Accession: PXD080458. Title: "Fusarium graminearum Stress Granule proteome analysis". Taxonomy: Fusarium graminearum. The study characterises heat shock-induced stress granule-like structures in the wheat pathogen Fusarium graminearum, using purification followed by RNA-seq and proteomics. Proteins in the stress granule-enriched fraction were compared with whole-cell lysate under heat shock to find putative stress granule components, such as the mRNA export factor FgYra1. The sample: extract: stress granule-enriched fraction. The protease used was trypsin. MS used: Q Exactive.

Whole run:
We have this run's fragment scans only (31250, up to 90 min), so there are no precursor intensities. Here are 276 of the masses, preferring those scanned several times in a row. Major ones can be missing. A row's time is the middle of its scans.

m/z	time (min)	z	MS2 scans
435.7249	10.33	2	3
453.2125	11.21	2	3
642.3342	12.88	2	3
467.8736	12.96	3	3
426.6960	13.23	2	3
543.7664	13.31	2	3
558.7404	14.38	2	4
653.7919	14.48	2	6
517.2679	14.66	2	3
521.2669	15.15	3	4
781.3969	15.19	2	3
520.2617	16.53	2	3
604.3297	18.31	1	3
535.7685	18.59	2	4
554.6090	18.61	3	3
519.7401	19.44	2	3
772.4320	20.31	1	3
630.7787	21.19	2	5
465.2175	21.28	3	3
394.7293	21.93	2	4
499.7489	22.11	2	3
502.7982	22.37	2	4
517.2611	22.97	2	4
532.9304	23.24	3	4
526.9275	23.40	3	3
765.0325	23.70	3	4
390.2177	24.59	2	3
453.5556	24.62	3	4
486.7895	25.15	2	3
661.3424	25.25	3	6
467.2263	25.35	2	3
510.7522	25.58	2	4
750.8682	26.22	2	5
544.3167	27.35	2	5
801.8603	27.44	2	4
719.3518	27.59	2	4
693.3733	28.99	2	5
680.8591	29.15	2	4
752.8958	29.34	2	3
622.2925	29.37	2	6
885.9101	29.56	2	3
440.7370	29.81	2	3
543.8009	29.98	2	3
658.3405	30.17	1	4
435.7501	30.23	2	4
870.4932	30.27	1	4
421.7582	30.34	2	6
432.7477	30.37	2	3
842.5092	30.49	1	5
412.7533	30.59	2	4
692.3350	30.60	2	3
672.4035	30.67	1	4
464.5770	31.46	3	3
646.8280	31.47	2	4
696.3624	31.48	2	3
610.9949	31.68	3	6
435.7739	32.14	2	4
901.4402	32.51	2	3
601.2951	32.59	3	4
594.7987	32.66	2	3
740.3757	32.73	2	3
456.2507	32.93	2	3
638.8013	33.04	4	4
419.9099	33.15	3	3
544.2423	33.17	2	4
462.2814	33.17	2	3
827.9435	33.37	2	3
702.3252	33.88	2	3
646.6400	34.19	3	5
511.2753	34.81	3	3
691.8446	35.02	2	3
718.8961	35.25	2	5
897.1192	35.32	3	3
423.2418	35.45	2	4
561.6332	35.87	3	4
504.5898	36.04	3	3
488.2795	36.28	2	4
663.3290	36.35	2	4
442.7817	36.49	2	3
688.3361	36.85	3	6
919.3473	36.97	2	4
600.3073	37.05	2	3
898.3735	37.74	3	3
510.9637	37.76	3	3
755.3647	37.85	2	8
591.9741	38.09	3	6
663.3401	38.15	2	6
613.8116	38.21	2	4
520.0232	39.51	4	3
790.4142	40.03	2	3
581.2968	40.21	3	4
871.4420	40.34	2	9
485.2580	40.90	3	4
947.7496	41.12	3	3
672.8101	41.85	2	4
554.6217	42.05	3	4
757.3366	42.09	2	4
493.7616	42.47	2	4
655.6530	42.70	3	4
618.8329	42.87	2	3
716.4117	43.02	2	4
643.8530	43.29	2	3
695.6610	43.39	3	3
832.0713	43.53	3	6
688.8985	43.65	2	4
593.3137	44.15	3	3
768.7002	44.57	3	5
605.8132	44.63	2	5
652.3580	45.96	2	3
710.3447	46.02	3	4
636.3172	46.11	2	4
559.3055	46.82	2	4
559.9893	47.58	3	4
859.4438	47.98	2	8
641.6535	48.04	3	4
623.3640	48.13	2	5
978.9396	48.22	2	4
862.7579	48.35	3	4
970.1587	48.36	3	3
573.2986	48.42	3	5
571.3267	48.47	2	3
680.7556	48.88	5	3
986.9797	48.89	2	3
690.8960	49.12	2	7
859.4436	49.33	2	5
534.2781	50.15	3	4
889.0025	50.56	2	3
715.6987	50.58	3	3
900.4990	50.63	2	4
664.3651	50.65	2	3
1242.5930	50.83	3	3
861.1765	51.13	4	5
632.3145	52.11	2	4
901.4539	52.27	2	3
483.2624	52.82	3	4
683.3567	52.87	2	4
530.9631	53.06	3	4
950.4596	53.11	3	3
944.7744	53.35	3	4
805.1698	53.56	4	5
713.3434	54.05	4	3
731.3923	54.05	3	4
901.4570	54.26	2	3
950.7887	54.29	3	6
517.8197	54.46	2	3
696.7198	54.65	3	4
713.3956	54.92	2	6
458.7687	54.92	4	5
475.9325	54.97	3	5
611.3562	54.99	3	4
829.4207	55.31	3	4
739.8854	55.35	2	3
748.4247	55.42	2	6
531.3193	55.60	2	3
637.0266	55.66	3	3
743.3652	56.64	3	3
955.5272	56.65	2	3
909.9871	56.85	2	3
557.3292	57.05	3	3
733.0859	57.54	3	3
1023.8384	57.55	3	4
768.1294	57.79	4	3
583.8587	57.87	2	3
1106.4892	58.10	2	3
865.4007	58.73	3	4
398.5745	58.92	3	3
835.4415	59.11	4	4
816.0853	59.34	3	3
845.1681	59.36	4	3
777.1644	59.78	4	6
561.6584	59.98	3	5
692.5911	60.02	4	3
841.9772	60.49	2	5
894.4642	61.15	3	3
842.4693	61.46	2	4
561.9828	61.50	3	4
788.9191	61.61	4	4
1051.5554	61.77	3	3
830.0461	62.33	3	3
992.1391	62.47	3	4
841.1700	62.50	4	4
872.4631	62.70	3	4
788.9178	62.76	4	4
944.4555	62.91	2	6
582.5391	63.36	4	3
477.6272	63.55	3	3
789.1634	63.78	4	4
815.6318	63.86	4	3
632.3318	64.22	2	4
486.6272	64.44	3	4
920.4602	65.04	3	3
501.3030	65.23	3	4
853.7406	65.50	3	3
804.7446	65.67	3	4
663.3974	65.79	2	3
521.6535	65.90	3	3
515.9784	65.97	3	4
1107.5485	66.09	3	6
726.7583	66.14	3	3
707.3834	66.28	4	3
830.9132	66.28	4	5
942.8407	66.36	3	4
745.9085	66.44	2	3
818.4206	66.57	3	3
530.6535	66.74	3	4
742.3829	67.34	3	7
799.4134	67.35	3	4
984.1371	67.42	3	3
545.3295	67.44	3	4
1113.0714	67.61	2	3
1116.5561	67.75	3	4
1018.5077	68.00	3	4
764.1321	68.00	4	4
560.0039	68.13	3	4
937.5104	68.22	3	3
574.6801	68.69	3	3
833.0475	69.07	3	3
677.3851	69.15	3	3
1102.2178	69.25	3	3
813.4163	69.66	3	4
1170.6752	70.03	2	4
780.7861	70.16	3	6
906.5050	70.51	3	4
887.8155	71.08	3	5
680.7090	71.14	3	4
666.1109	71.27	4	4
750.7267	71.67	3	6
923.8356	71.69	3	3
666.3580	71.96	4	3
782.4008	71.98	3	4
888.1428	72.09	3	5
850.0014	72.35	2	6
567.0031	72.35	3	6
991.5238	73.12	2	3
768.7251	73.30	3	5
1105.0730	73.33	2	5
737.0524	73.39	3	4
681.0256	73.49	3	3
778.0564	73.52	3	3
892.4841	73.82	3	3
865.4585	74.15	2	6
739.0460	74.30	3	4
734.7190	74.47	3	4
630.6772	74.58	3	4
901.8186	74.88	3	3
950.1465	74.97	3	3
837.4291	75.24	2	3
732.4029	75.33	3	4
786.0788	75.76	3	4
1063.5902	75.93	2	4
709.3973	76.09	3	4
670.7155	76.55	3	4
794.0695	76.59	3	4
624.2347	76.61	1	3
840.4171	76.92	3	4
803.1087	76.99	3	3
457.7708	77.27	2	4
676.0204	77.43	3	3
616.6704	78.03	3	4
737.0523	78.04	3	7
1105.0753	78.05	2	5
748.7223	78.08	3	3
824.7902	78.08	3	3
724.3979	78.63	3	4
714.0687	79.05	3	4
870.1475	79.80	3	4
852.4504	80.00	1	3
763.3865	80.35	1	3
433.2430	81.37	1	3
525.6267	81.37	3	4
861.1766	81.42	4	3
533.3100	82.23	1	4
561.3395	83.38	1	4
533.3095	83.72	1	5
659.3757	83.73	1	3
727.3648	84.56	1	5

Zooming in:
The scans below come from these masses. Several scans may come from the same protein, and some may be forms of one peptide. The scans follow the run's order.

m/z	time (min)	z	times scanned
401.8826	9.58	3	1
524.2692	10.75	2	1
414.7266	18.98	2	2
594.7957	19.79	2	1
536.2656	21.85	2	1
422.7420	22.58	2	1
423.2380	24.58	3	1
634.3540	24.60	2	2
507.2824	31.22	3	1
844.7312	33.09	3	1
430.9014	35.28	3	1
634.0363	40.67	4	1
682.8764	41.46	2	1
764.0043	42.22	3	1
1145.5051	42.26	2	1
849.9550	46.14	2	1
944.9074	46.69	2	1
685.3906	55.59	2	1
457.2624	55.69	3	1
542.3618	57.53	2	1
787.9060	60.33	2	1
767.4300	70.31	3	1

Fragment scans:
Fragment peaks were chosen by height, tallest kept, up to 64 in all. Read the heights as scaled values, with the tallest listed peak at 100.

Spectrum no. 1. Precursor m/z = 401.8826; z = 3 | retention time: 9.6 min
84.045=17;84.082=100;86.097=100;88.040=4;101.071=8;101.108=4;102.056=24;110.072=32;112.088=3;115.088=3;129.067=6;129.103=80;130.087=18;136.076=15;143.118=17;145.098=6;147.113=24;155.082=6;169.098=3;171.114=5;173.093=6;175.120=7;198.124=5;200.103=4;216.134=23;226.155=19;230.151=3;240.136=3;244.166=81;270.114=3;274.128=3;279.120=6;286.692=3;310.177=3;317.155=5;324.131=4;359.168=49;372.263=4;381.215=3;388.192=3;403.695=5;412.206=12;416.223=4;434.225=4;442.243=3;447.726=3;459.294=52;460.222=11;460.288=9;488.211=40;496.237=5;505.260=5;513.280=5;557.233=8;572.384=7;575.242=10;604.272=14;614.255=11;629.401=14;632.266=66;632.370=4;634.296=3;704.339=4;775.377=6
Rank 1: RSDESGISKPK [secure, 99%]
From: Ribosomal protein eL8/eL30/eS12/Gadd45 domain-containing protein (FUG_LOCUS34981, A0A4E9EAC7, Gibberella zeae)
Peak assignments: {"84.05": "immonium E-H2O", "84.08": "immonium K-NH3", "86.10": "immonium L/I", "88.04": "immonium D", "101.11": "immonium K", "102.06": "immonium E", "112.09": "immonium R-NH3", "129.10": "y1-H2O", "130.09": "y1-NH3", "143.12": "internal-GI-CO", "147.11": "y1", "171.11": "internal-GI", "198.12": "internal-SK-H2O", "216.13": "internal-SK", "226.16": "y2-H2O", "230.15": "y4²⁺", "244.17": "y2", "279.12": "b5-H2O²⁺", "286.69": "y5²⁺", "359.17": "b3", "372.26": "y3", "459.29": "y4", "488.21": "b4", "557.23": "b5-H2O", "572.38": "y5", "575.24": "b5", "604.27": "a6", "614.26": "b6-H2O", "629.40": "y6", "632.27": "b6"}

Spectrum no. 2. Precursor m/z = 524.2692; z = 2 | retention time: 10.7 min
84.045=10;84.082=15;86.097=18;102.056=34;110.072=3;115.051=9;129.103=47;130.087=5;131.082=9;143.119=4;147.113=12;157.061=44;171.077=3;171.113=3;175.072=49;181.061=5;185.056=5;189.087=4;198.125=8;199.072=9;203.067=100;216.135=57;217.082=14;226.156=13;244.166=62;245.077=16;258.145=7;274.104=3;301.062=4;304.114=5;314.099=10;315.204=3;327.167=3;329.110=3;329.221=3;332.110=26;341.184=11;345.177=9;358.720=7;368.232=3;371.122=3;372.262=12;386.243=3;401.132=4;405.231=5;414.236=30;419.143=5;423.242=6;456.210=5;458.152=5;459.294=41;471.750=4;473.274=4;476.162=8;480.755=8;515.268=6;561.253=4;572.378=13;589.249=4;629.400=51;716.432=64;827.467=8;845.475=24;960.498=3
Against scan 1, this peptide measures about 156.10 Da lighter. The peaks in common include scan 1's y1, y2, y3, y4, y5 and y6. Moved by the same mass: scan 1's b3 to 203.07 (b2 here), b4 to 332.11 (b3 here), b5 to 419.14 (b4 here), b6 to 476.16 (b5 here).
Rank 1: SDESGISKPK [secure, 99%]
From: Ribosomal protein eL8/eL30/eS12/Gadd45 domain-containing protein (FUG_LOCUS34981, A0A4E9EAC7, Gibberella zeae)
Peak assignments: {"84.05": "immonium E-H2O", "84.08": "immonium K-NH3", "86.10": "immonium L/I", "102.06": "immonium E", "129.10": "y1-H2O", "130.09": "y1-NH3", "143.12": "internal-GI-CO", "147.11": "y1", "171.11": "internal-GI", "175.07": "a2", "185.06": "b2-H2O", "189.09": "internal-ES-CO", "198.13": "internal-SK-H2O", "199.07": "internal-ES-H2O", "203.07": "b2", "216.14": "internal-SK", "217.08": "internal-ES", "226.16": "y2-H2O", "244.17": "y2", "245.08": "internal-DE", "258.15": "internal-SGI", "274.10": "internal-ESG", "304.11": "a3", "314.10": "b3-H2O", "315.20": "y6²⁺", "329.22": "internal-ISK", "332.11": "b3", "345.18": "internal-SGIS", "358.72": "y7²⁺", "372.26": "y3", "386.24": "internal-GISK", "401.13": "b4-H2O", "414.24": "y8-H2O²⁺", "419.14": "b4", "423.24": "y8²⁺", "458.15": "b5-H2O", "459.29": "y4", "471.75": "y9-H2O²⁺", "476.16": "b5", "480.76": "y9²⁺", "515.27": "precursor-H2O²⁺", "561.25": "a6", "572.38": "y5", "589.25": "b6", "629.40": "y6", "716.43": "y7", "827.47": "y8-H2O", "845.48": "y8", "960.50": "y9"}

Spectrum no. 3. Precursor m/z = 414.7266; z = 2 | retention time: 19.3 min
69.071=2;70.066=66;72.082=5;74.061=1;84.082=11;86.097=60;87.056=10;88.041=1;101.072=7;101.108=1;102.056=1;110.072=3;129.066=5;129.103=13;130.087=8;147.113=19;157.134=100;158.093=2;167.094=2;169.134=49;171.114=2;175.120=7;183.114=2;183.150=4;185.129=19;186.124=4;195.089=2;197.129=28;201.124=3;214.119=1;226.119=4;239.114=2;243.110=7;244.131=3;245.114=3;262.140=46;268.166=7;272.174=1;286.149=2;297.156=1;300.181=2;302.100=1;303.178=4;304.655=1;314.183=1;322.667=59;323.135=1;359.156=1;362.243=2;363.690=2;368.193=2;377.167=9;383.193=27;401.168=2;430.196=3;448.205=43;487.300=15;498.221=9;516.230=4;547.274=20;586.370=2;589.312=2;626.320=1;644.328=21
Rank 1: AIPVADDK [secure, 99%]
From: Ribosomal protein eL8/eL30/eS12/Gadd45 domain-containing protein (FUG_LOCUS34981, A0A4E9EAC7, Gibberella zeae)
Peak assignments: {"70.07": "immonium P", "72.08": "immonium V", "84.08": "immonium K-NH3", "86.10": "immonium L/I", "88.04": "immonium D", "101.11": "immonium K", "129.10": "y1-H2O", "130.09": "y1-NH3", "147.11": "y1", "157.13": "a2", "169.13": "internal-PV-CO", "171.11": "internal-VA", "185.13": "b2", "197.13": "internal-PV", "244.13": "y2-H2O", "245.11": "y2-NH3", "262.14": "y2", "268.17": "internal-PVA", "302.10": "internal-ADD", "322.67": "y6²⁺", "359.16": "y3-H2O", "377.17": "y3", "383.19": "internal-PVAD", "401.17": "internal-VADD", "430.20": "y4-H2O", "448.21": "y4", "498.22": "internal-PVADD", "547.27": "y5", "626.32": "y6-H2O", "644.33": "y6"}

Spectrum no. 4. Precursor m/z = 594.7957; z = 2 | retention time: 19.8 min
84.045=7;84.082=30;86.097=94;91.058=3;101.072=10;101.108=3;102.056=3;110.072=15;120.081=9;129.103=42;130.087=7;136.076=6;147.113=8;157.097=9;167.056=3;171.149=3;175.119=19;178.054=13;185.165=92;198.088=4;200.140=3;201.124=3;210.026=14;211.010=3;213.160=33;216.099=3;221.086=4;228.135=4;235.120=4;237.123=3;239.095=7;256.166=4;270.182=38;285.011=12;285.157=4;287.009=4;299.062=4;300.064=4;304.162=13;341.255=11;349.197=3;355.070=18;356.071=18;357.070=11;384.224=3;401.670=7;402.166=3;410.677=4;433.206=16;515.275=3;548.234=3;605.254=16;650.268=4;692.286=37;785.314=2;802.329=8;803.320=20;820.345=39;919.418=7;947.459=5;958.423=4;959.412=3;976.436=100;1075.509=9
Rank 1: IVGVQSGDEER [secure, 99%]
From: COP9 signalosome complex subunit 1 (FUG_LOCUS477615, A0A2H3H340, Gibberella zeae)
Peak assignments: {"84.05": "immonium E-H2O", "86.10": "immonium L/I", "101.07": "immonium Q", "102.06": "immonium E", "129.10": "internal-VG-CO", "157.10": "internal-VG", "175.12": "y1", "185.17": "a2", "198.09": "internal-QS-H2O", "200.14": "internal-VQ-CO", "213.16": "b2", "216.10": "internal-QS", "228.14": "internal-VQ", "256.17": "internal-VGV", "270.18": "b3", "285.16": "internal-GVQ", "304.16": "y2", "384.22": "internal-VGVQ", "401.67": "y7-H2O²⁺", "402.17": "y7-NH3²⁺", "410.68": "y7²⁺", "433.21": "y3", "548.23": "y4", "605.25": "y5", "692.29": "y6", "802.33": "y7-H2O", "803.32": "y7-NH3", "820.35": "y7", "919.42": "y8", "958.42": "y9-H2O", "959.41": "y9-NH3", "976.44": "y9", "1075.51": "y10"}

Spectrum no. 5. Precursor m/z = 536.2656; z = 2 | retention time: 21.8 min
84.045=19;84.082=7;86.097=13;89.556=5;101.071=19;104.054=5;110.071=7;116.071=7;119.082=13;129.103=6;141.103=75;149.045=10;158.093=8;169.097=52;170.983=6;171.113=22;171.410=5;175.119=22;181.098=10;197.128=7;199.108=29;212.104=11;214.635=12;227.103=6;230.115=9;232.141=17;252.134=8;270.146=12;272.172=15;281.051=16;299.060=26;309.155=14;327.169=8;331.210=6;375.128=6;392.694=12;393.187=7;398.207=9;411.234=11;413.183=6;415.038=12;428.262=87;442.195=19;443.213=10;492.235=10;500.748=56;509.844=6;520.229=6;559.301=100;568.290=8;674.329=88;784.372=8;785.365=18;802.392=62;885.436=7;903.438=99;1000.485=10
Rank 1: APTQDMPVGR [secure, 99%]
From: Coatomer subunit zeta (FUG_LOCUS145548, A0A2H3FJD1, Gibberella zeae)
Peak assignments: {"84.05": "immonium Q-NH3", "101.07": "immonium Q", "104.05": "immonium M", "141.10": "a2", "158.09": "y1-NH3", "169.10": "b2", "171.11": "internal-PT-CO", "175.12": "y1", "181.10": "internal-PT-H2O", "197.13": "internal-PV", "199.11": "internal-PT", "212.10": "internal-TQ-H2O", "230.12": "internal-TQ", "232.14": "y2", "252.13": "b3-H2O", "270.15": "b3", "309.16": "internal-PTQ-H2O", "327.17": "internal-PTQ", "331.21": "y3", "392.69": "y7-H2O²⁺", "393.19": "y7-NH3²⁺", "398.21": "b4", "411.23": "y4-NH3", "428.26": "y4", "442.20": "internal-PTQD", "443.21": "y8-H2O²⁺", "492.24": "y9-NH3²⁺", "500.75": "y9²⁺", "559.30": "y5", "674.33": "y6", "784.37": "y7-H2O", "785.37": "y7-NH3", "802.39": "y7", "885.44": "y8-H2O", "903.44": "y8", "1000.49": "y9"}

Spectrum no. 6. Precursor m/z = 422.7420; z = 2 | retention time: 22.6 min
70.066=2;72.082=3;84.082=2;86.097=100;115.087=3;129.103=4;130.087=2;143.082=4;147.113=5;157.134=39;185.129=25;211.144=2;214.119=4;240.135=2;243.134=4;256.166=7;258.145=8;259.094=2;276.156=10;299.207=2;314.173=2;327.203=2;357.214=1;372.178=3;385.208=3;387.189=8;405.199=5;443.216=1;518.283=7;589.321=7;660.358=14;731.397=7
Rank 1: LAAALEEK [secure, 99%]
From: Ribosomal protein eL8/eL30/eS12/Gadd45 domain-containing protein (FUG_LOCUS34981, A0A4E9EAC7, Gibberella zeae)
Peak assignments: {"84.08": "immonium K-NH3", "86.10": "immonium L/I", "115.09": "internal-AA-CO", "129.10": "y1-H2O", "130.09": "y1-NH3", "143.08": "internal-AA", "147.11": "y1", "157.13": "a2", "185.13": "b2", "214.12": "internal-AAA", "243.13": "internal-LE", "256.17": "b3", "258.15": "y2-H2O", "259.09": "internal-EE", "276.16": "y2", "299.21": "a4", "314.17": "internal-ALE", "327.20": "b4", "372.18": "internal-LEE", "385.21": "internal-AALE", "387.19": "y3-H2O", "405.20": "y3", "443.22": "internal-ALEE", "518.28": "y4", "589.32": "y5", "660.36": "y6", "731.40": "y7"}

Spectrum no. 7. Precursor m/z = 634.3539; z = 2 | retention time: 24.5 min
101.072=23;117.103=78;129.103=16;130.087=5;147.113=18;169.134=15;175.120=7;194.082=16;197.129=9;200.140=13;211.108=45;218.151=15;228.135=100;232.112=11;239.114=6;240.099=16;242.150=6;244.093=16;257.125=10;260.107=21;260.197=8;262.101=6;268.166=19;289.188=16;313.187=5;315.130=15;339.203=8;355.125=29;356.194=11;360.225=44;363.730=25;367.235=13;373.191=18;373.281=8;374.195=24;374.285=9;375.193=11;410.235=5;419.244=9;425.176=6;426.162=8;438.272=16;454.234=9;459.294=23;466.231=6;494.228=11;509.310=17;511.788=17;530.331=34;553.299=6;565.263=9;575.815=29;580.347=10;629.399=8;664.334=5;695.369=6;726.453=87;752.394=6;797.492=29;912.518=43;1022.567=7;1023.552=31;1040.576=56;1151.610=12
Rank 1: VQQDAPVAVAAAK [secure, 99%]
From: Ribosomal protein eL8/eL30/eS12/Gadd45 domain-containing protein (FUG_LOCUS34981, A0A4E9EAC7, Gibberella zeae)
Peak assignments: {"101.07": "immonium Q", "129.10": "y1-H2O", "130.09": "y1-NH3", "147.11": "y1", "169.13": "internal-PV-CO", "197.13": "internal-PV", "200.14": "a2", "211.11": "b2-NH3", "218.15": "y2", "228.14": "b2", "242.15": "internal-AVA", "244.09": "internal-QD", "257.13": "internal-QQ", "268.17": "internal-APV", "289.19": "y3", "313.19": "internal-AVAA", "315.13": "internal-QDA", "339.20": "internal-APVA", "356.19": "b3", "360.23": "y4", "363.73": "y8²⁺", "367.24": "internal-PVAV", "438.27": "internal-PVAVA", "459.29": "y5", "509.31": "internal-PVAVAA", "511.79": "y11-H2O²⁺", "530.33": "y6", "575.82": "y12-H2O²⁺", "629.40": "y7", "726.45": "y8", "797.49": "y9", "912.52": "y10", "1022.57": "y11-H2O", "1023.55": "y11-NH3", "1040.58": "y11", "1151.61": "y12-NH3"}

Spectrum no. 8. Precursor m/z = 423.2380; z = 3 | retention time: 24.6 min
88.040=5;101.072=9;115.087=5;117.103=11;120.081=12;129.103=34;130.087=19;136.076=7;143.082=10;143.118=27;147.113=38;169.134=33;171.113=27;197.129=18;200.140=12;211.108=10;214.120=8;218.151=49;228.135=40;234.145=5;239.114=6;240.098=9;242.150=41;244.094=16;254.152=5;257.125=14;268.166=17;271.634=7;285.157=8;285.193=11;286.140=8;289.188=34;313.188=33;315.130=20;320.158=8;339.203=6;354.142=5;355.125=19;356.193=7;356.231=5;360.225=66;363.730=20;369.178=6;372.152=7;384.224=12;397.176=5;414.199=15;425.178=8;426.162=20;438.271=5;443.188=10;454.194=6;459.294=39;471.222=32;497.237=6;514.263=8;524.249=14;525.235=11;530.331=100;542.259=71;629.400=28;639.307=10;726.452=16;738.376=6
The same neutral mass as scan 7, at another charge and at about the same time. Shared peaks include scan 7's y2, y3, y4, y5, y6, y7, y8 and y8²⁺.
Rank 1: VQQDAPVAVAAAK [secure, 99%]
From: Ribosomal protein eL8/eL30/eS12/Gadd45 domain-containing protein (FUG_LOCUS34981, A0A4E9EAC7, Gibberella zeae)
Peak assignments: {"88.04": "immonium D", "101.07": "immonium Q", "115.09": "internal-AA-CO", "129.10": "y1-H2O", "130.09": "y1-NH3", "143.08": "internal-AA", "143.12": "internal-VA-CO", "147.11": "y1", "169.13": "internal-PV-CO", "171.11": "internal-VA", "197.13": "internal-PV", "200.14": "a2", "211.11": "b2-NH3", "214.12": "internal-AAA", "218.15": "y2", "228.14": "b2", "242.15": "internal-AVA", "244.09": "internal-QD", "257.13": "internal-QQ", "268.17": "internal-APV", "289.19": "y3", "313.19": "internal-AVAA", "315.13": "internal-QDA", "339.20": "internal-APVA", "356.19": "b3", "360.23": "y4", "363.73": "y8²⁺", "372.15": "internal-QQD", "438.27": "internal-PVAVA", "443.19": "internal-QQDA", "454.19": "b4-NH3", "459.29": "y5", "471.22": "b4", "514.26": "a5", "524.25": "b5-H2O", "525.24": "b5-NH3", "530.33": "y6", "542.26": "b5", "629.40": "y7", "639.31": "b6", "726.45": "y8", "738.38": "b7"}

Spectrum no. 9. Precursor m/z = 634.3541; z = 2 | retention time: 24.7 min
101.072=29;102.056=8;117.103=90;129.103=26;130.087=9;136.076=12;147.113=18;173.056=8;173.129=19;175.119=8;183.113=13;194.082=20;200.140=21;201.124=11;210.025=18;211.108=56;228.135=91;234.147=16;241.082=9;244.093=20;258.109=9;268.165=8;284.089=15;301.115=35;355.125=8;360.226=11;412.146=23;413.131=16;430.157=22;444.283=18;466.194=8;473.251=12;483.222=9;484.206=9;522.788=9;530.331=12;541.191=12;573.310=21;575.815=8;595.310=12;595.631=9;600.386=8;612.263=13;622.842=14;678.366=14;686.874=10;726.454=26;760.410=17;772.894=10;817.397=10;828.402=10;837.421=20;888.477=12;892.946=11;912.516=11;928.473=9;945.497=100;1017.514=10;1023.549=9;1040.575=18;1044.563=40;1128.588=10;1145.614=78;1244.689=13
The same precursor as scan 7 and at about the same time. Shared peaks include that scan's b2, y1, y4, y6, y8, y10 and y11.
Rank 1: VQQDAPVAVAAAK [secure, 99%]
From: Ribosomal protein eL8/eL30/eS12/Gadd45 domain-containing protein (FUG_LOCUS34981, A0A4E9EAC7, Gibberella zeae)
Peak assignments: {"101.07": "immonium Q", "129.10": "y1-H2O", "130.09": "y1-NH3", "147.11": "y1", "200.14": "a2", "201.12": "y2-NH3", "211.11": "b2-NH3", "228.14": "b2", "268.17": "internal-APV", "360.23": "y4", "530.33": "y6", "575.82": "y12-H2O²⁺", "726.45": "y8", "912.52": "y10", "1023.55": "y11-NH3", "1040.58": "y11"}
Probably co-isolated: VQEGDQVTVGQC(+57.02)RPLSK (3+), giving y2 234.15, y4 444.28, y5 600.39, y6 760.41, y7 888.48, y8 945.50, y9 1044.56, y10 1145.61, y11 1244.69

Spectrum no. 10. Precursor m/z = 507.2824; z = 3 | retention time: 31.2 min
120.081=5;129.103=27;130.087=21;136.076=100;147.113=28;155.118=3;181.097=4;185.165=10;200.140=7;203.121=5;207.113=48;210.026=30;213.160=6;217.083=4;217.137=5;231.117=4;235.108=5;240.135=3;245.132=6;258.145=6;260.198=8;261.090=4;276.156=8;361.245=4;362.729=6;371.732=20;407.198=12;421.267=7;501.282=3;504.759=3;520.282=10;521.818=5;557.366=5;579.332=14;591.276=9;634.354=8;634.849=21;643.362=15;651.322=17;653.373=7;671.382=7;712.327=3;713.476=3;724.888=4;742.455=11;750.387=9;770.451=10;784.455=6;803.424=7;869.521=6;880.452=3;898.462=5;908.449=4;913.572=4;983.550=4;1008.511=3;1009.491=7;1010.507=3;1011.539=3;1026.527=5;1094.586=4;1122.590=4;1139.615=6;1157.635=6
Rank 1: TKRPTSVVMIMEK [secure, 99%]
From: Ribosomal protein eL8/eL30/eS12/Gadd45 domain-containing protein (FUG_LOCUS34981, A0A4E9EAC7, Gibberella zeae)
Peak assignments: {"129.10": "y1-H2O", "130.09": "y1-NH3", "147.11": "y1", "258.15": "y2-H2O", "276.16": "y2", "407.20": "y3", "501.28": "precursor-H2O³⁺", "520.28": "y4", "651.32": "y5", "653.37": "b6-H2O", "671.38": "b6", "742.46": "a7", "750.39": "y6", "770.45": "b7", "869.52": "b8"}

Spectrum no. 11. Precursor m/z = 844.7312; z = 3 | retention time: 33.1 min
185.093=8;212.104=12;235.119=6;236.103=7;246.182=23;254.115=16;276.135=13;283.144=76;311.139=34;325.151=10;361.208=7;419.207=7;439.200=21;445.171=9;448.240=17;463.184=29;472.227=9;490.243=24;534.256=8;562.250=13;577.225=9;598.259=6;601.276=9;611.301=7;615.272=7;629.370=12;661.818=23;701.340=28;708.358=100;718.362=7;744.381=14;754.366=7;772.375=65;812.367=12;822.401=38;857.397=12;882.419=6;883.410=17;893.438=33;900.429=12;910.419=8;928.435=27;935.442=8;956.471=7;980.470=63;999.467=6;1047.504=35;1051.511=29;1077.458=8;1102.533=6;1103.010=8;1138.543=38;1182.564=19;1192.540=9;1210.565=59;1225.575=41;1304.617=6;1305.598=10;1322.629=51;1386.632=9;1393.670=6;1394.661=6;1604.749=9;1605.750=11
Rank 1: YFQPPHSAPNAPSSASANPYSDVK [secure, 99%]
From: Coatomer subunit zeta (FUG_LOCUS145548, A0A2H3FJD1, Gibberella zeae)
Peak assignments: {"185.09": "internal-PS", "212.10": "internal-PN", "235.12": "internal-PH", "246.18": "y2", "276.14": "internal-FQ", "283.14": "a2", "311.14": "b2", "361.21": "y3", "419.21": "internal-PPHS", "439.20": "b3", "448.24": "y4", "463.18": "internal-PYSD", "490.24": "internal-PPHSA", "562.25": "internal-PYSDV", "611.30": "y5", "661.82": "y13²⁺", "708.36": "y6", "754.37": "y15²⁺", "822.40": "y7", "857.40": "b7", "893.44": "y8", "910.42": "b8-H2O", "928.44": "b8", "980.47": "y9", "1047.50": "y21²⁺", "1051.51": "y10", "1102.53": "y22-H2O²⁺", "1103.01": "y22-NH3²⁺", "1138.54": "y11", "1210.57": "b11", "1225.58": "y12", "1304.62": "y13-H2O", "1305.60": "y13-NH3", "1322.63": "y13", "1393.67": "y14", "1394.66": "b13", "1604.75": "y16", "1605.75": "y16+i"}

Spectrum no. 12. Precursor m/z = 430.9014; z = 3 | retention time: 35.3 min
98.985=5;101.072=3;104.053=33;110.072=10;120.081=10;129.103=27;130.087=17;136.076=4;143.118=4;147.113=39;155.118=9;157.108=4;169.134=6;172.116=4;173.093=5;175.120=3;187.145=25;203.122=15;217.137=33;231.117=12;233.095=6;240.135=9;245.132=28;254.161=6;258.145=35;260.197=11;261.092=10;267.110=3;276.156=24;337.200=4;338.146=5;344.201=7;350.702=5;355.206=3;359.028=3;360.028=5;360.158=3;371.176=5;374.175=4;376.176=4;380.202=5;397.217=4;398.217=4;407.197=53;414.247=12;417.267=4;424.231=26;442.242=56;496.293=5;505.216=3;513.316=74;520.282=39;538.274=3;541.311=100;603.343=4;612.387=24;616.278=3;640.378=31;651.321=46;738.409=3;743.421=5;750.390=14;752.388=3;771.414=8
Relative to scan 10, the neutral mass is about 229.14 Da lighter. The peaks in common include scan 10's y1, y2, y3, y4, y5 and y6. Moved by the same mass: that scan's b6 to 442.24 (b4 here), b7 to 541.31 (b5 here), b8 to 640.38 (b6 here).
Rank 1: RPTSVVMIMEK [secure, 99%]
From: Ribosomal protein eL8/eL30/eS12/Gadd45 domain-containing protein (FUG_LOCUS34981, A0A4E9EAC7, Gibberella zeae)
Peak assignments: {"104.05": "immonium M", "129.10": "y1-H2O", "130.09": "y1-NH3", "147.11": "y1", "203.12": "internal-VM-CO", "217.14": "internal-MI-CO", "231.12": "internal-VM", "233.10": "internal-ME-CO", "245.13": "internal-MI", "254.16": "b2", "258.15": "y2-H2O", "261.09": "internal-ME", "276.16": "y2", "337.20": "b3-H2O", "344.20": "internal-VMI", "355.21": "b3", "374.18": "internal-IME", "407.20": "y3", "414.25": "a4", "424.23": "b4-H2O", "442.24": "b4", "505.22": "internal-MIME", "513.32": "a5", "520.28": "y4", "541.31": "b5", "612.39": "a6", "640.38": "b6", "651.32": "y5", "743.42": "a7", "750.39": "y6", "771.41": "b7"}

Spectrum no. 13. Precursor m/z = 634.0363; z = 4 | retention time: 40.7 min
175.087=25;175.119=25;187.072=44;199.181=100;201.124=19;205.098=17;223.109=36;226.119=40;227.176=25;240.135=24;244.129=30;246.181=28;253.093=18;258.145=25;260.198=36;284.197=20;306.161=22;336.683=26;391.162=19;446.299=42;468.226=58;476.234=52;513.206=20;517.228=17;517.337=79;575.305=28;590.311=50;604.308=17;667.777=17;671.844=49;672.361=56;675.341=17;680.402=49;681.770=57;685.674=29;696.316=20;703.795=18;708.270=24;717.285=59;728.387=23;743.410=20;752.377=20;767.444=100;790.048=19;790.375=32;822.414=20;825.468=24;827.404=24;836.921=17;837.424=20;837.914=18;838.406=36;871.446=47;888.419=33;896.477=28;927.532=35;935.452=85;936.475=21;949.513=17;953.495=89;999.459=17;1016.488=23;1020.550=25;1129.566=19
Rank 1: DKSADKDGEDDGEAFGESYASLVK [probable, 90%]
From: Ribosomal protein eL8/eL30/eS12/Gadd45 domain-containing protein (FUG_LOCUS34981, A0A4E9EAC7, Gibberella zeae)
Peak assignments: {"226.12": "b2-H2O", "244.13": "b2", "246.18": "y2", "446.30": "y4", "517.23": "b5", "517.34": "y5", "680.40": "y6", "681.77": "b13²⁺", "717.29": "b14²⁺", "896.48": "y8", "936.48": "y9-NH3", "953.50": "y9"}

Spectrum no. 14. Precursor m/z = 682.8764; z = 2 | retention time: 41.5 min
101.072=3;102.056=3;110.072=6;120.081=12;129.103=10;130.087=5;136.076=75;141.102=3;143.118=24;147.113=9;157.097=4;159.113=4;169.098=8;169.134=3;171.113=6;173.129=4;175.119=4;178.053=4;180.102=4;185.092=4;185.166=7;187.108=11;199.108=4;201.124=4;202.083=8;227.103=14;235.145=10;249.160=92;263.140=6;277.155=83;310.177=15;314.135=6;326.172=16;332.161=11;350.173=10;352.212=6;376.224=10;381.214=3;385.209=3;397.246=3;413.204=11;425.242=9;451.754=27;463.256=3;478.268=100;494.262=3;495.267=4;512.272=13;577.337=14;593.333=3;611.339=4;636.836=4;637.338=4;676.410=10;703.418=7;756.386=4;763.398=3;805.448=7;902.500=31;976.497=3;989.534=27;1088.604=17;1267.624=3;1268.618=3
Rank 1: IYVSPEVVPAYK [secure, 99%]
From: pyridoxal kinase (FUG_LOCUS257832, A0A679NW34, Gibberella zeae)
Peak assignments: {"102.06": "immonium E", "129.10": "y1-H2O", "130.09": "y1-NH3", "136.08": "immonium Y", "141.10": "internal-PA-CO", "147.11": "y1", "157.10": "internal-SP-CO", "159.11": "internal-VS-CO", "169.10": "internal-PA", "185.09": "internal-SP", "187.11": "internal-VS", "199.11": "internal-PE-CO", "227.10": "internal-PE", "235.15": "internal-YV-CO", "249.16": "a2", "263.14": "internal-YV", "277.16": "b2", "310.18": "y2", "314.14": "internal-SPE", "326.17": "internal-PEV", "332.16": "internal-PAY", "350.17": "internal-YVS", "376.22": "b3", "381.21": "y3", "413.20": "internal-VSPE", "425.24": "internal-PEVV", "451.75": "y8²⁺", "463.26": "b4", "478.27": "y4", "495.27": "y9²⁺", "577.34": "y5", "593.33": "internal-PEVVPA", "676.41": "y6", "805.45": "y7", "902.50": "y8", "989.53": "y9", "1088.60": "y10"}

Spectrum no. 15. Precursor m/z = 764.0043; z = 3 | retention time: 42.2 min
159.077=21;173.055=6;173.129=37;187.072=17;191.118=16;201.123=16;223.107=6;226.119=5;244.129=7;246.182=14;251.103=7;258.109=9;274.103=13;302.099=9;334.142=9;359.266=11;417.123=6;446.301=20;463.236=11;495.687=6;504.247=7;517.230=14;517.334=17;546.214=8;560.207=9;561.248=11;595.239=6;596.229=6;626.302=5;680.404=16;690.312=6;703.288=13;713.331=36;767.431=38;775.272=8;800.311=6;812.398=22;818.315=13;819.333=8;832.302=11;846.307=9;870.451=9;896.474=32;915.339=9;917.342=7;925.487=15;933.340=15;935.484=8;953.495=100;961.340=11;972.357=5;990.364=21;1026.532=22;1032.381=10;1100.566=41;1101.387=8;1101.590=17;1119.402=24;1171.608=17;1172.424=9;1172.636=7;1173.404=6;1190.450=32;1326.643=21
Against scan 13, this peptide measures about 243.13 Da lighter. The peaks in common include scan 13's y2, y4, y5, y6, y8 and y9. Shifted by that mass, divided by the ion's charge: scan 13's b5 to 274.10 (b3 here), b13²⁺ to 560.21 (b11²⁺ here).
Rank 1: SADKDGEDDGEAFGESYASLVK [secure, 99%]
From: Ribosomal protein eL8/eL30/eS12/Gadd45 domain-containing protein (FUG_LOCUS34981, A0A4E9EAC7, Gibberella zeae)
Peak assignments: {"159.08": "b2", "173.06": "internal-DG", "173.13": "internal-SL-CO", "187.07": "internal-AD", "201.12": "internal-SL", "223.11": "internal-SY-CO", "244.13": "internal-DK", "246.18": "y2", "251.10": "internal-SY", "258.11": "internal-GEA", "274.10": "b3", "302.10": "internal-DGE", "334.14": "internal-FGE", "359.27": "y3", "417.12": "internal-DGED", "446.30": "y4", "495.69": "b10²⁺", "517.23": "b5", "517.33": "y5", "560.21": "b11²⁺", "680.40": "y6", "703.29": "b7", "767.43": "y7", "800.31": "b8-H2O", "818.32": "b8", "896.47": "y8", "915.34": "b9-H2O", "933.34": "b9", "935.48": "y9-H2O", "953.50": "y9", "972.36": "b10-H2O", "990.36": "b10", "1100.57": "y10", "1101.39": "b11-H2O", "1119.40": "b11", "1171.61": "y11", "1172.42": "b12-H2O", "1173.40": "b12-NH3", "1190.45": "b12"}

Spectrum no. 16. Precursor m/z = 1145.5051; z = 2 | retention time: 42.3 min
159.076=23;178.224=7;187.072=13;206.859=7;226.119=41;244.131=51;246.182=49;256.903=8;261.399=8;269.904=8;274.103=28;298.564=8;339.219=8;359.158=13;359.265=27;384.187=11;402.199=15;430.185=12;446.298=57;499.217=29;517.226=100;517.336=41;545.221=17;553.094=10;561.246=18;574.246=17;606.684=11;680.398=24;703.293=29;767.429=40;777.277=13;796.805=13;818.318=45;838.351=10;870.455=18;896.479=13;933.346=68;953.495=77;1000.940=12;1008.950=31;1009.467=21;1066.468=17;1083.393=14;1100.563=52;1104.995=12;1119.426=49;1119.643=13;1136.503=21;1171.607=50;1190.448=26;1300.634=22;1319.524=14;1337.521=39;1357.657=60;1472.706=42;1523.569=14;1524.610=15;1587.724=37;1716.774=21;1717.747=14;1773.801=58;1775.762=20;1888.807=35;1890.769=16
The same neutral mass as scan 15, in a different charge state and at about the same time. Recurring here: that scan's y4, y5, y6, y7, y8, y9, y10 and y11.
Rank 1: SADKDGEDDGEAFGESYASLVK [secure, 99%]
From: Ribosomal protein eL8/eL30/eS12/Gadd45 domain-containing protein (FUG_LOCUS34981, A0A4E9EAC7, Gibberella zeae)
Peak assignments: {"159.08": "b2", "187.07": "internal-AD", "244.13": "internal-DK", "246.18": "y2", "274.10": "b3", "359.16": "internal-DKD", "359.27": "y3", "384.19": "b4-H2O", "402.20": "b4", "446.30": "y4", "499.22": "b5-H2O", "517.23": "b5", "517.34": "y5", "574.25": "b6", "680.40": "y6", "703.29": "b7", "767.43": "y7", "796.81": "b16-H2O²⁺", "818.32": "b8", "896.48": "y8", "933.35": "b9", "953.50": "y9", "1008.95": "y19²⁺", "1066.47": "y20²⁺", "1100.56": "y10", "1119.43": "b11", "1136.50": "precursor-H2O²⁺", "1171.61": "y11", "1190.45": "b12", "1300.63": "y12", "1319.52": "b13-H2O", "1337.52": "b13", "1357.66": "y13", "1472.71": "y14", "1523.57": "b15", "1587.72": "y15", "1716.77": "y16", "1773.80": "y17", "1888.81": "y18"}

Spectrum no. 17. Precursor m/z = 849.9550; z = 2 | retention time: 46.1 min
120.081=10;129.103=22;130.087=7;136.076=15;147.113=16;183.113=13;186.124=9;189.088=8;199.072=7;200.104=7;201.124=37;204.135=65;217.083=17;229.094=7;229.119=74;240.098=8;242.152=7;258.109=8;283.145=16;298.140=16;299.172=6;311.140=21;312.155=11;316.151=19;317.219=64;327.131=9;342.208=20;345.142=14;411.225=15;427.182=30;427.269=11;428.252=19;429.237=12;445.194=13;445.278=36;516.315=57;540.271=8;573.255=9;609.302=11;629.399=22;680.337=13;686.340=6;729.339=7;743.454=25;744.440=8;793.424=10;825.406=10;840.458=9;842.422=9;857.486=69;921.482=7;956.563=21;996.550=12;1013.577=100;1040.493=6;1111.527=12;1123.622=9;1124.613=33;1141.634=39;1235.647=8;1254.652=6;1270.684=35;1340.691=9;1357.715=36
Rank 1: IDLSEQGVNNLAQLGK [secure, 99%]
From: Coatomer subunit zeta (FUG_LOCUS145548, A0A2H3FJD1, Gibberella zeae)
Peak assignments: {"129.10": "y1-H2O", "130.09": "y1-NH3", "147.11": "y1", "186.12": "y2-H2O", "189.09": "internal-SE-CO", "199.07": "internal-SE-H2O", "200.10": "internal-AQ", "201.12": "a2", "204.14": "y2", "217.08": "internal-SE", "229.09": "internal-NN", "229.12": "b2", "240.10": "internal-EQ-H2O", "242.15": "internal-QL", "258.11": "internal-EQ", "298.14": "internal-DLS-H2O", "299.17": "internal-NLA", "316.15": "internal-DLS", "317.22": "y3", "327.13": "internal-SEQ-H2O", "342.21": "b3", "345.14": "internal-SEQ", "411.23": "b4-H2O", "427.27": "y4-H2O", "428.25": "y4-NH3", "429.24": "b4", "445.19": "internal-DLSE", "445.28": "y4", "516.32": "y5", "540.27": "b5-H2O", "629.40": "y6", "686.34": "b6", "743.45": "y7", "793.42": "y15²⁺", "825.41": "b8-NH3", "840.46": "y8-NH3", "842.42": "b8", "857.49": "y8", "956.56": "y9", "996.55": "y10-NH3", "1013.58": "y10", "1124.61": "y11-NH3", "1141.63": "y11", "1254.65": "b12", "1270.68": "y12", "1340.69": "y13-NH3", "1357.72": "y13"}

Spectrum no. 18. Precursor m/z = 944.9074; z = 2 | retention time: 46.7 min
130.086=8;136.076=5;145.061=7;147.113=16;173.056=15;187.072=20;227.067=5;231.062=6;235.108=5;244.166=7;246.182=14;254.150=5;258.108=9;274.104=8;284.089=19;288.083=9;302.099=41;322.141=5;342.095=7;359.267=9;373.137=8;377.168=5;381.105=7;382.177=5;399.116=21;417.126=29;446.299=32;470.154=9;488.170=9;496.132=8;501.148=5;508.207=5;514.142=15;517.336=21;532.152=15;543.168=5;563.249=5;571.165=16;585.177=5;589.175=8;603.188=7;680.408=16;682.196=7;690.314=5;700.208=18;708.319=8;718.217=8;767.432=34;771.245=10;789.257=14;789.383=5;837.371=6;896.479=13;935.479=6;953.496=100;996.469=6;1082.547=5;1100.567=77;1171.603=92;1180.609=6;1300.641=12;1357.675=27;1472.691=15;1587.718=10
Relative to scan 15, this peptide measures about 401.19 Da lighter. The peaks in common include that scan's y3, y4, y5, y7, y8, y9, y10 and y11. Shifted by that mass: scan 15's b7 to 302.10 (b3 here), b8 to 417.13 (b4 here), b9 to 532.15 (b5 here), b10 to 589.18 (b6 here), b11 to 718.22 (b7 here).
Rank 1: DGEDDGEAFGESYASLVK [secure, 99%]
From: Ribosomal protein eL8/eL30/eS12/Gadd45 domain-containing protein (FUG_LOCUS34981, A0A4E9EAC7, Gibberella zeae)
Peak assignments: {"130.09": "y1-NH3", "136.08": "immonium Y", "145.06": "a2", "147.11": "y1", "173.06": "b2", "187.07": "internal-GE", "231.06": "internal-DD", "235.11": "internal-YA", "246.18": "y2", "258.11": "internal-GEA", "274.10": "a3", "284.09": "b3-H2O", "288.08": "internal-DDG", "302.10": "b3", "322.14": "internal-SYA", "359.27": "y3", "373.14": "internal-DGEA", "399.12": "b4-H2O", "417.13": "b4", "446.30": "y4", "514.14": "b5-H2O", "517.34": "y5", "532.15": "b5", "571.17": "b6-H2O", "589.18": "b6", "700.21": "b7-H2O", "718.22": "b7", "767.43": "y7", "771.25": "b8-H2O", "789.26": "b8", "896.48": "y8", "935.48": "y9-H2O", "953.50": "y9", "1082.55": "y10-H2O", "1100.57": "y10", "1171.60": "y11", "1300.64": "y12", "1357.68": "y13", "1472.69": "y14", "1587.72": "y15"}

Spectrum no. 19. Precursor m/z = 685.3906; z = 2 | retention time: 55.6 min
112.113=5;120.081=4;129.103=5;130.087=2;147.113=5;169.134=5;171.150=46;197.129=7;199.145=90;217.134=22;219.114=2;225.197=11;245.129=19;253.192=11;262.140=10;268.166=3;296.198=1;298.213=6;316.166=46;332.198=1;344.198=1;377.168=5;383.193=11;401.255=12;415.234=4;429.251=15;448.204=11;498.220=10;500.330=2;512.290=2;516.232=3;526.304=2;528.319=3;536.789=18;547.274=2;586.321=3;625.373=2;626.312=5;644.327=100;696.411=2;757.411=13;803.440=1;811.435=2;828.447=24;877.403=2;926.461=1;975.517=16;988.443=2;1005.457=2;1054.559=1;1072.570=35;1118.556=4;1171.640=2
Against scan 3, this peptide measures about 541.33 Da heavier. The peaks in common include scan 3's y1, y2, y3, y4, y5 and y6.
Rank 1: VVVPFAIPVADDK [secure, 99%]
From: Ribosomal protein eL8/eL30/eS12/Gadd45 domain-containing protein (FUG_LOCUS34981, A0A4E9EAC7, Gibberella zeae)
Peak assignments: {"120.08": "immonium F", "129.10": "y1-H2O", "130.09": "y1-NH3", "147.11": "y1", "169.13": "internal-VP-CO", "171.15": "a2", "197.13": "internal-VP", "199.15": "b2", "217.13": "internal-PF-CO", "219.11": "internal-FA", "245.13": "internal-PF", "262.14": "y2", "268.17": "internal-PVA", "296.20": "internal-VVP", "298.21": "b3", "316.17": "internal-PFA", "332.20": "internal-FAI", "344.20": "internal-VPF", "377.17": "y3", "383.19": "internal-PVAD", "415.23": "internal-VPFA", "429.25": "internal-PFAI", "448.20": "y4", "498.22": "internal-PVADD", "526.30": "internal-PFAIP", "536.79": "y10²⁺", "547.27": "y5", "586.32": "y11²⁺", "625.37": "internal-PFAIPV", "626.31": "y6-H2O", "644.33": "y6", "757.41": "y7", "828.45": "y8", "975.52": "y9", "1054.56": "y10-H2O", "1072.57": "y10", "1171.64": "y11"}

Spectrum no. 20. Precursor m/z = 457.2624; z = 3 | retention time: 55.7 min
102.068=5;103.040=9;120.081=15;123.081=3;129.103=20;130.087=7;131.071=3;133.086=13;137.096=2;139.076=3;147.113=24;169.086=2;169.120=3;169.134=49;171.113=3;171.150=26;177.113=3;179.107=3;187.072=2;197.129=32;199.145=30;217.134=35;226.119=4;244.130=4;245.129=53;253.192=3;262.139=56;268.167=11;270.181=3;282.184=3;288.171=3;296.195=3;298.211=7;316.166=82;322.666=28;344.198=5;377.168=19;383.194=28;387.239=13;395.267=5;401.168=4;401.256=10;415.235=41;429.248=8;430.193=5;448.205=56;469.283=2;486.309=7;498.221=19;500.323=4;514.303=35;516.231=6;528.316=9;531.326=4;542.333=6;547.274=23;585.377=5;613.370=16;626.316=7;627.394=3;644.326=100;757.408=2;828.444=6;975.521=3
Same neutral mass as scan 19, at another charge and at about the same time. Shared peaks include scan 19's y2, y3, y4, y5, y6, y7, y8 and y9.
Rank 1: VVVPFAIPVADDK [secure, 99%]
From: Ribosomal protein eL8/eL30/eS12/Gadd45 domain-containing protein (FUG_LOCUS34981, A0A4E9EAC7, Gibberella zeae)
Peak assignments: {"120.08": "immonium F", "129.10": "y1-H2O", "130.09": "y1-NH3", "147.11": "y1", "169.13": "internal-VP-CO", "171.11": "internal-VA", "171.15": "a2", "187.07": "internal-AD", "197.13": "internal-VP", "199.15": "b2", "217.13": "internal-PF-CO", "244.13": "y2-H2O", "245.13": "internal-PF", "262.14": "y2", "268.17": "internal-PVA", "282.18": "internal-AIP", "296.20": "internal-VVP", "298.21": "b3", "316.17": "internal-PFA", "322.67": "y6²⁺", "344.20": "internal-VPF", "377.17": "y3", "383.19": "internal-PVAD", "395.27": "b4", "401.17": "internal-VADD", "415.24": "internal-VPFA", "429.25": "internal-PFAI", "430.19": "y4-H2O", "448.21": "y4", "498.22": "internal-PVADD", "542.33": "b5", "547.27": "y5", "585.38": "a6", "613.37": "b6", "626.32": "y6-H2O", "644.33": "y6", "757.41": "y7", "828.44": "y8", "975.52": "y9"}

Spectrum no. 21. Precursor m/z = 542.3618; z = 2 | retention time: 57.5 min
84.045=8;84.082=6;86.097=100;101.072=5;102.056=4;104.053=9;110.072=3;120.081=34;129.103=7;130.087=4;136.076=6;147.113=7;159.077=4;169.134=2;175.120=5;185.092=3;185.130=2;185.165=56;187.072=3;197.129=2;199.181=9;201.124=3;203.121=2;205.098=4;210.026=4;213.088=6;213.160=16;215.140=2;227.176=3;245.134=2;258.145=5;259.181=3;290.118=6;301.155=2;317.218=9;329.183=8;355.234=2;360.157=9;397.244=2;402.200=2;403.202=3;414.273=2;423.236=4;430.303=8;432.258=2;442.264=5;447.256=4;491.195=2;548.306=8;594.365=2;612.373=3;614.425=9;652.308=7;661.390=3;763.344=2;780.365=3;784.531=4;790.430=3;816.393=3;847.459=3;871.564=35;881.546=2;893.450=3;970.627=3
Rank 1: LVSGIALLGLK [secure, 99%]
From: COP9 signalosome complex subunit 1 (FUG_LOCUS477615, A0A2H3H340, Gibberella zeae)
Peak assignments: {"84.08": "immonium K-NH3", "86.10": "immonium L/I", "129.10": "y1-H2O", "130.09": "y1-NH3", "147.11": "y1", "185.13": "internal-IA", "185.17": "a2", "199.18": "internal-LL-CO", "213.16": "b2", "227.18": "internal-LL", "258.15": "internal-SGI", "317.22": "y3", "329.18": "internal-SGIA", "355.23": "internal-GIAL", "430.30": "y4", "614.43": "y6", "784.53": "y8", "871.56": "y9", "970.63": "y10"}
Probably co-isolated: TGMIMVFGEITTQAK (3+), giving b2 159.08, b3 290.12, b4 403.20, y4 447.26, y5 548.31, y6 661.39, y7 790.43, y8 847.46

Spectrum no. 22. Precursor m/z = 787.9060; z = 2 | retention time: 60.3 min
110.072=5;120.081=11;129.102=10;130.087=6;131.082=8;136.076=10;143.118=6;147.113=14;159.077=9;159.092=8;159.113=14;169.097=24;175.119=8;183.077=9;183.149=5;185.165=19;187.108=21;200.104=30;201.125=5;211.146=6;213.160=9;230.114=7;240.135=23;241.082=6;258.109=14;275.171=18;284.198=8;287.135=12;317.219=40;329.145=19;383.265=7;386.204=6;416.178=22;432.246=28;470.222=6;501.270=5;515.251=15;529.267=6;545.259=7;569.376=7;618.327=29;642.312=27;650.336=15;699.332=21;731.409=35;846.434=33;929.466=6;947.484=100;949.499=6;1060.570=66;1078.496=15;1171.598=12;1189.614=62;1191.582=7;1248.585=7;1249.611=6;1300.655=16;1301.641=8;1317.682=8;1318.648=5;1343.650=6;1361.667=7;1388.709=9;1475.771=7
Rank 1: VSAQEITDLWDGLK [secure, 99%]
From: pyridoxal kinase (FUG_LOCUS257832, A0A679NW34, Gibberella zeae)
Peak assignments: {"129.10": "y1-H2O", "130.09": "y1-NH3", "131.08": "internal-SA-CO", "147.11": "y1", "159.08": "internal-SA", "159.09": "immonium W", "159.11": "a2", "169.10": "b2-H2O", "187.11": "b2", "200.10": "internal-AQ", "230.11": "internal-QE-CO", "240.14": "b3-H2O", "258.11": "internal-QE", "287.14": "internal-SAQ", "317.22": "y3", "329.15": "internal-AQE", "386.20": "b4", "416.18": "internal-SAQE", "432.25": "y4", "515.25": "b5", "618.33": "y5", "650.34": "y11-H2O²⁺", "731.41": "y6", "846.43": "y7", "929.47": "y8-H2O", "947.48": "y8", "1060.57": "y9", "1171.60": "y10-H2O", "1189.61": "y10", "1300.66": "y11-NH3", "1317.68": "y11", "1388.71": "y12"}

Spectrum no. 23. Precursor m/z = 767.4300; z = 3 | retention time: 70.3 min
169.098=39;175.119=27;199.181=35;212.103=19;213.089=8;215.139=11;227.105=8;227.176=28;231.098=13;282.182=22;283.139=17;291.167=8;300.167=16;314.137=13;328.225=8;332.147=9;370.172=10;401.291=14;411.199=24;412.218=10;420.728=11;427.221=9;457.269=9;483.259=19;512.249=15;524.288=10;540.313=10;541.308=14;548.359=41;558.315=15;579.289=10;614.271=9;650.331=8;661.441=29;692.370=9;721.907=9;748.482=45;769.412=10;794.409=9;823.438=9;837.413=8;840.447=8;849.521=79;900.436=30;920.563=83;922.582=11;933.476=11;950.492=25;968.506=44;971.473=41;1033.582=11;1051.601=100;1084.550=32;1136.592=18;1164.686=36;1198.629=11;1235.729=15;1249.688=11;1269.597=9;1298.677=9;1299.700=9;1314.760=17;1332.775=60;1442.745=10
Rank 1: LLTETPNAQPAIMATSIFILR [secure, 99%]
From: [acyl-carrier-protein] S-malonyltransferase (MDCFG202_LOCUS126949, A0A8H3JJN0, Gibberella zeae)
Peak assignments: {"169.10": "internal-PA", "175.12": "y1", "199.18": "a2", "212.10": "internal-PN", "213.09": "internal-TE-H2O", "215.14": "internal-LT", "227.18": "b2", "231.10": "internal-TE", "282.18": "internal-PAI", "283.14": "internal-PNA", "314.14": "internal-TET-H2O", "328.23": "b3", "332.15": "internal-TET", "401.29": "y3", "411.20": "internal-PNAQ", "457.27": "b4", "540.31": "b5-H2O", "548.36": "y4", "558.32": "b5", "579.29": "internal-PNAQPA", "661.44": "y5", "721.91": "y13-H2O²⁺", "748.48": "y6", "769.41": "b7", "840.45": "b8", "849.52": "y7", "920.56": "y8", "950.49": "b9-H2O", "968.51": "b9", "1033.58": "y9-H2O", "1051.60": "y9", "1136.59": "b11", "1164.69": "y10", "1235.73": "y11", "1249.69": "b12", "1314.76": "y12-H2O", "1332.78": "y12"}

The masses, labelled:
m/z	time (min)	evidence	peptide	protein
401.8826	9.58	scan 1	RSDESGISKPK	Ribosomal protein eL8/eL30/eS12/Gadd45 domain-containing protein (A0A4E9EAC7)
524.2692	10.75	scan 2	SDESGISKPK	Ribosomal protein eL8/eL30/eS12/Gadd45 domain-containing protein (A0A4E9EAC7)
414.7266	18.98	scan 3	AIPVADDK	Ribosomal protein eL8/eL30/eS12/Gadd45 domain-containing protein (A0A4E9EAC7)
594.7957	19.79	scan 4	IVGVQSGDEER	COP9 signalosome complex subunit 1 (A0A2H3H340)
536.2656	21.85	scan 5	APTQDMPVGR	Coatomer subunit zeta (A0A2H3FJD1)
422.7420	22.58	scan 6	LAAALEEK	Ribosomal protein eL8/eL30/eS12/Gadd45 domain-containing protein (A0A4E9EAC7)
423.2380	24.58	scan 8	VQQDAPVAVAAAK	Ribosomal protein eL8/eL30/eS12/Gadd45 domain-containing protein (A0A4E9EAC7)
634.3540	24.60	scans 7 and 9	VQQDAPVAVAAAK	Ribosomal protein eL8/eL30/eS12/Gadd45 domain-containing protein (A0A4E9EAC7)
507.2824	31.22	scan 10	TKRPTSVVMIMEK	Ribosomal protein eL8/eL30/eS12/Gadd45 domain-containing protein (A0A4E9EAC7)
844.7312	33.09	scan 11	YFQPPHSAPNAPSSASANPYSDVK	Coatomer subunit zeta (A0A2H3FJD1)
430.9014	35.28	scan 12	RPTSVVMIMEK	Ribosomal protein eL8/eL30/eS12/Gadd45 domain-containing protein (A0A4E9EAC7)
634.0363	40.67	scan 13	DKSADKDGEDDGEAFGESYASLVK	Ribosomal protein eL8/eL30/eS12/Gadd45 domain-containing protein (A0A4E9EAC7)
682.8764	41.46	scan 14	IYVSPEVVPAYK	pyridoxal kinase (A0A679NW34)
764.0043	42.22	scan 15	SADKDGEDDGEAFGESYASLVK	Ribosomal protein eL8/eL30/eS12/Gadd45 domain-containing protein (A0A4E9EAC7)
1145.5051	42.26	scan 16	SADKDGEDDGEAFGESYASLVK	Ribosomal protein eL8/eL30/eS12/Gadd45 domain-containing protein (A0A4E9EAC7)
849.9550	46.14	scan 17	IDLSEQGVNNLAQLGK	Coatomer subunit zeta (A0A2H3FJD1)
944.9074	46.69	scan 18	DGEDDGEAFGESYASLVK	Ribosomal protein eL8/eL30/eS12/Gadd45 domain-containing protein (A0A4E9EAC7)
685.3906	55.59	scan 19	VVVPFAIPVADDK	Ribosomal protein eL8/eL30/eS12/Gadd45 domain-containing protein (A0A4E9EAC7)
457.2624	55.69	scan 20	VVVPFAIPVADDK	Ribosomal protein eL8/eL30/eS12/Gadd45 domain-containing protein (A0A4E9EAC7)
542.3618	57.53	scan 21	LVSGIALLGLK	COP9 signalosome complex subunit 1 (A0A2H3H340)
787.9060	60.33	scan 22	VSAQEITDLWDGLK	pyridoxal kinase (A0A679NW34)
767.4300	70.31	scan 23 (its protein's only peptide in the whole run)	LLTETPNAQPAIMATSIFILR	[acyl-carrier-protein] S-malonyltransferase (A0A8H3JJN0) (rests on one peptide)

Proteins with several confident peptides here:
- Scans 1, 2, 3, 6, 7, 8, 9, 10, 12, 13, 15, 16, 18, 19 and 20: 11 peptides of Ribosomal protein eL8/eL30/eS12/Gadd45 domain-containing protein (FUG_LOCUS34981, A0A4E9EAC7, Gibberella zeae). These scans cover residues 16-26, 39-59, 78-90, 177-189 and 197-220 of its 239 residues.
- Scans 4 and 21: 2 peptides of COP9 signalosome complex subunit 1 (FUG_LOCUS477615, A0A2H3H340, Gibberella zeae). These scans cover residues 195-205 and 213-223 of its 465 residues.
- Scans 5, 11 and 17: 3 peptides of Coatomer subunit zeta (FUG_LOCUS145548, A0A2H3FJD1, Gibberella zeae). These scans cover residues 28-51 and 161-186 of its 197 residues.
- Scans 14 and 22: 2 peptides of pyridoxal kinase (FUG_LOCUS257832, A0A679NW34, Gibberella zeae). These scans cover residues 68-81 and 137-148 of its 358 residues.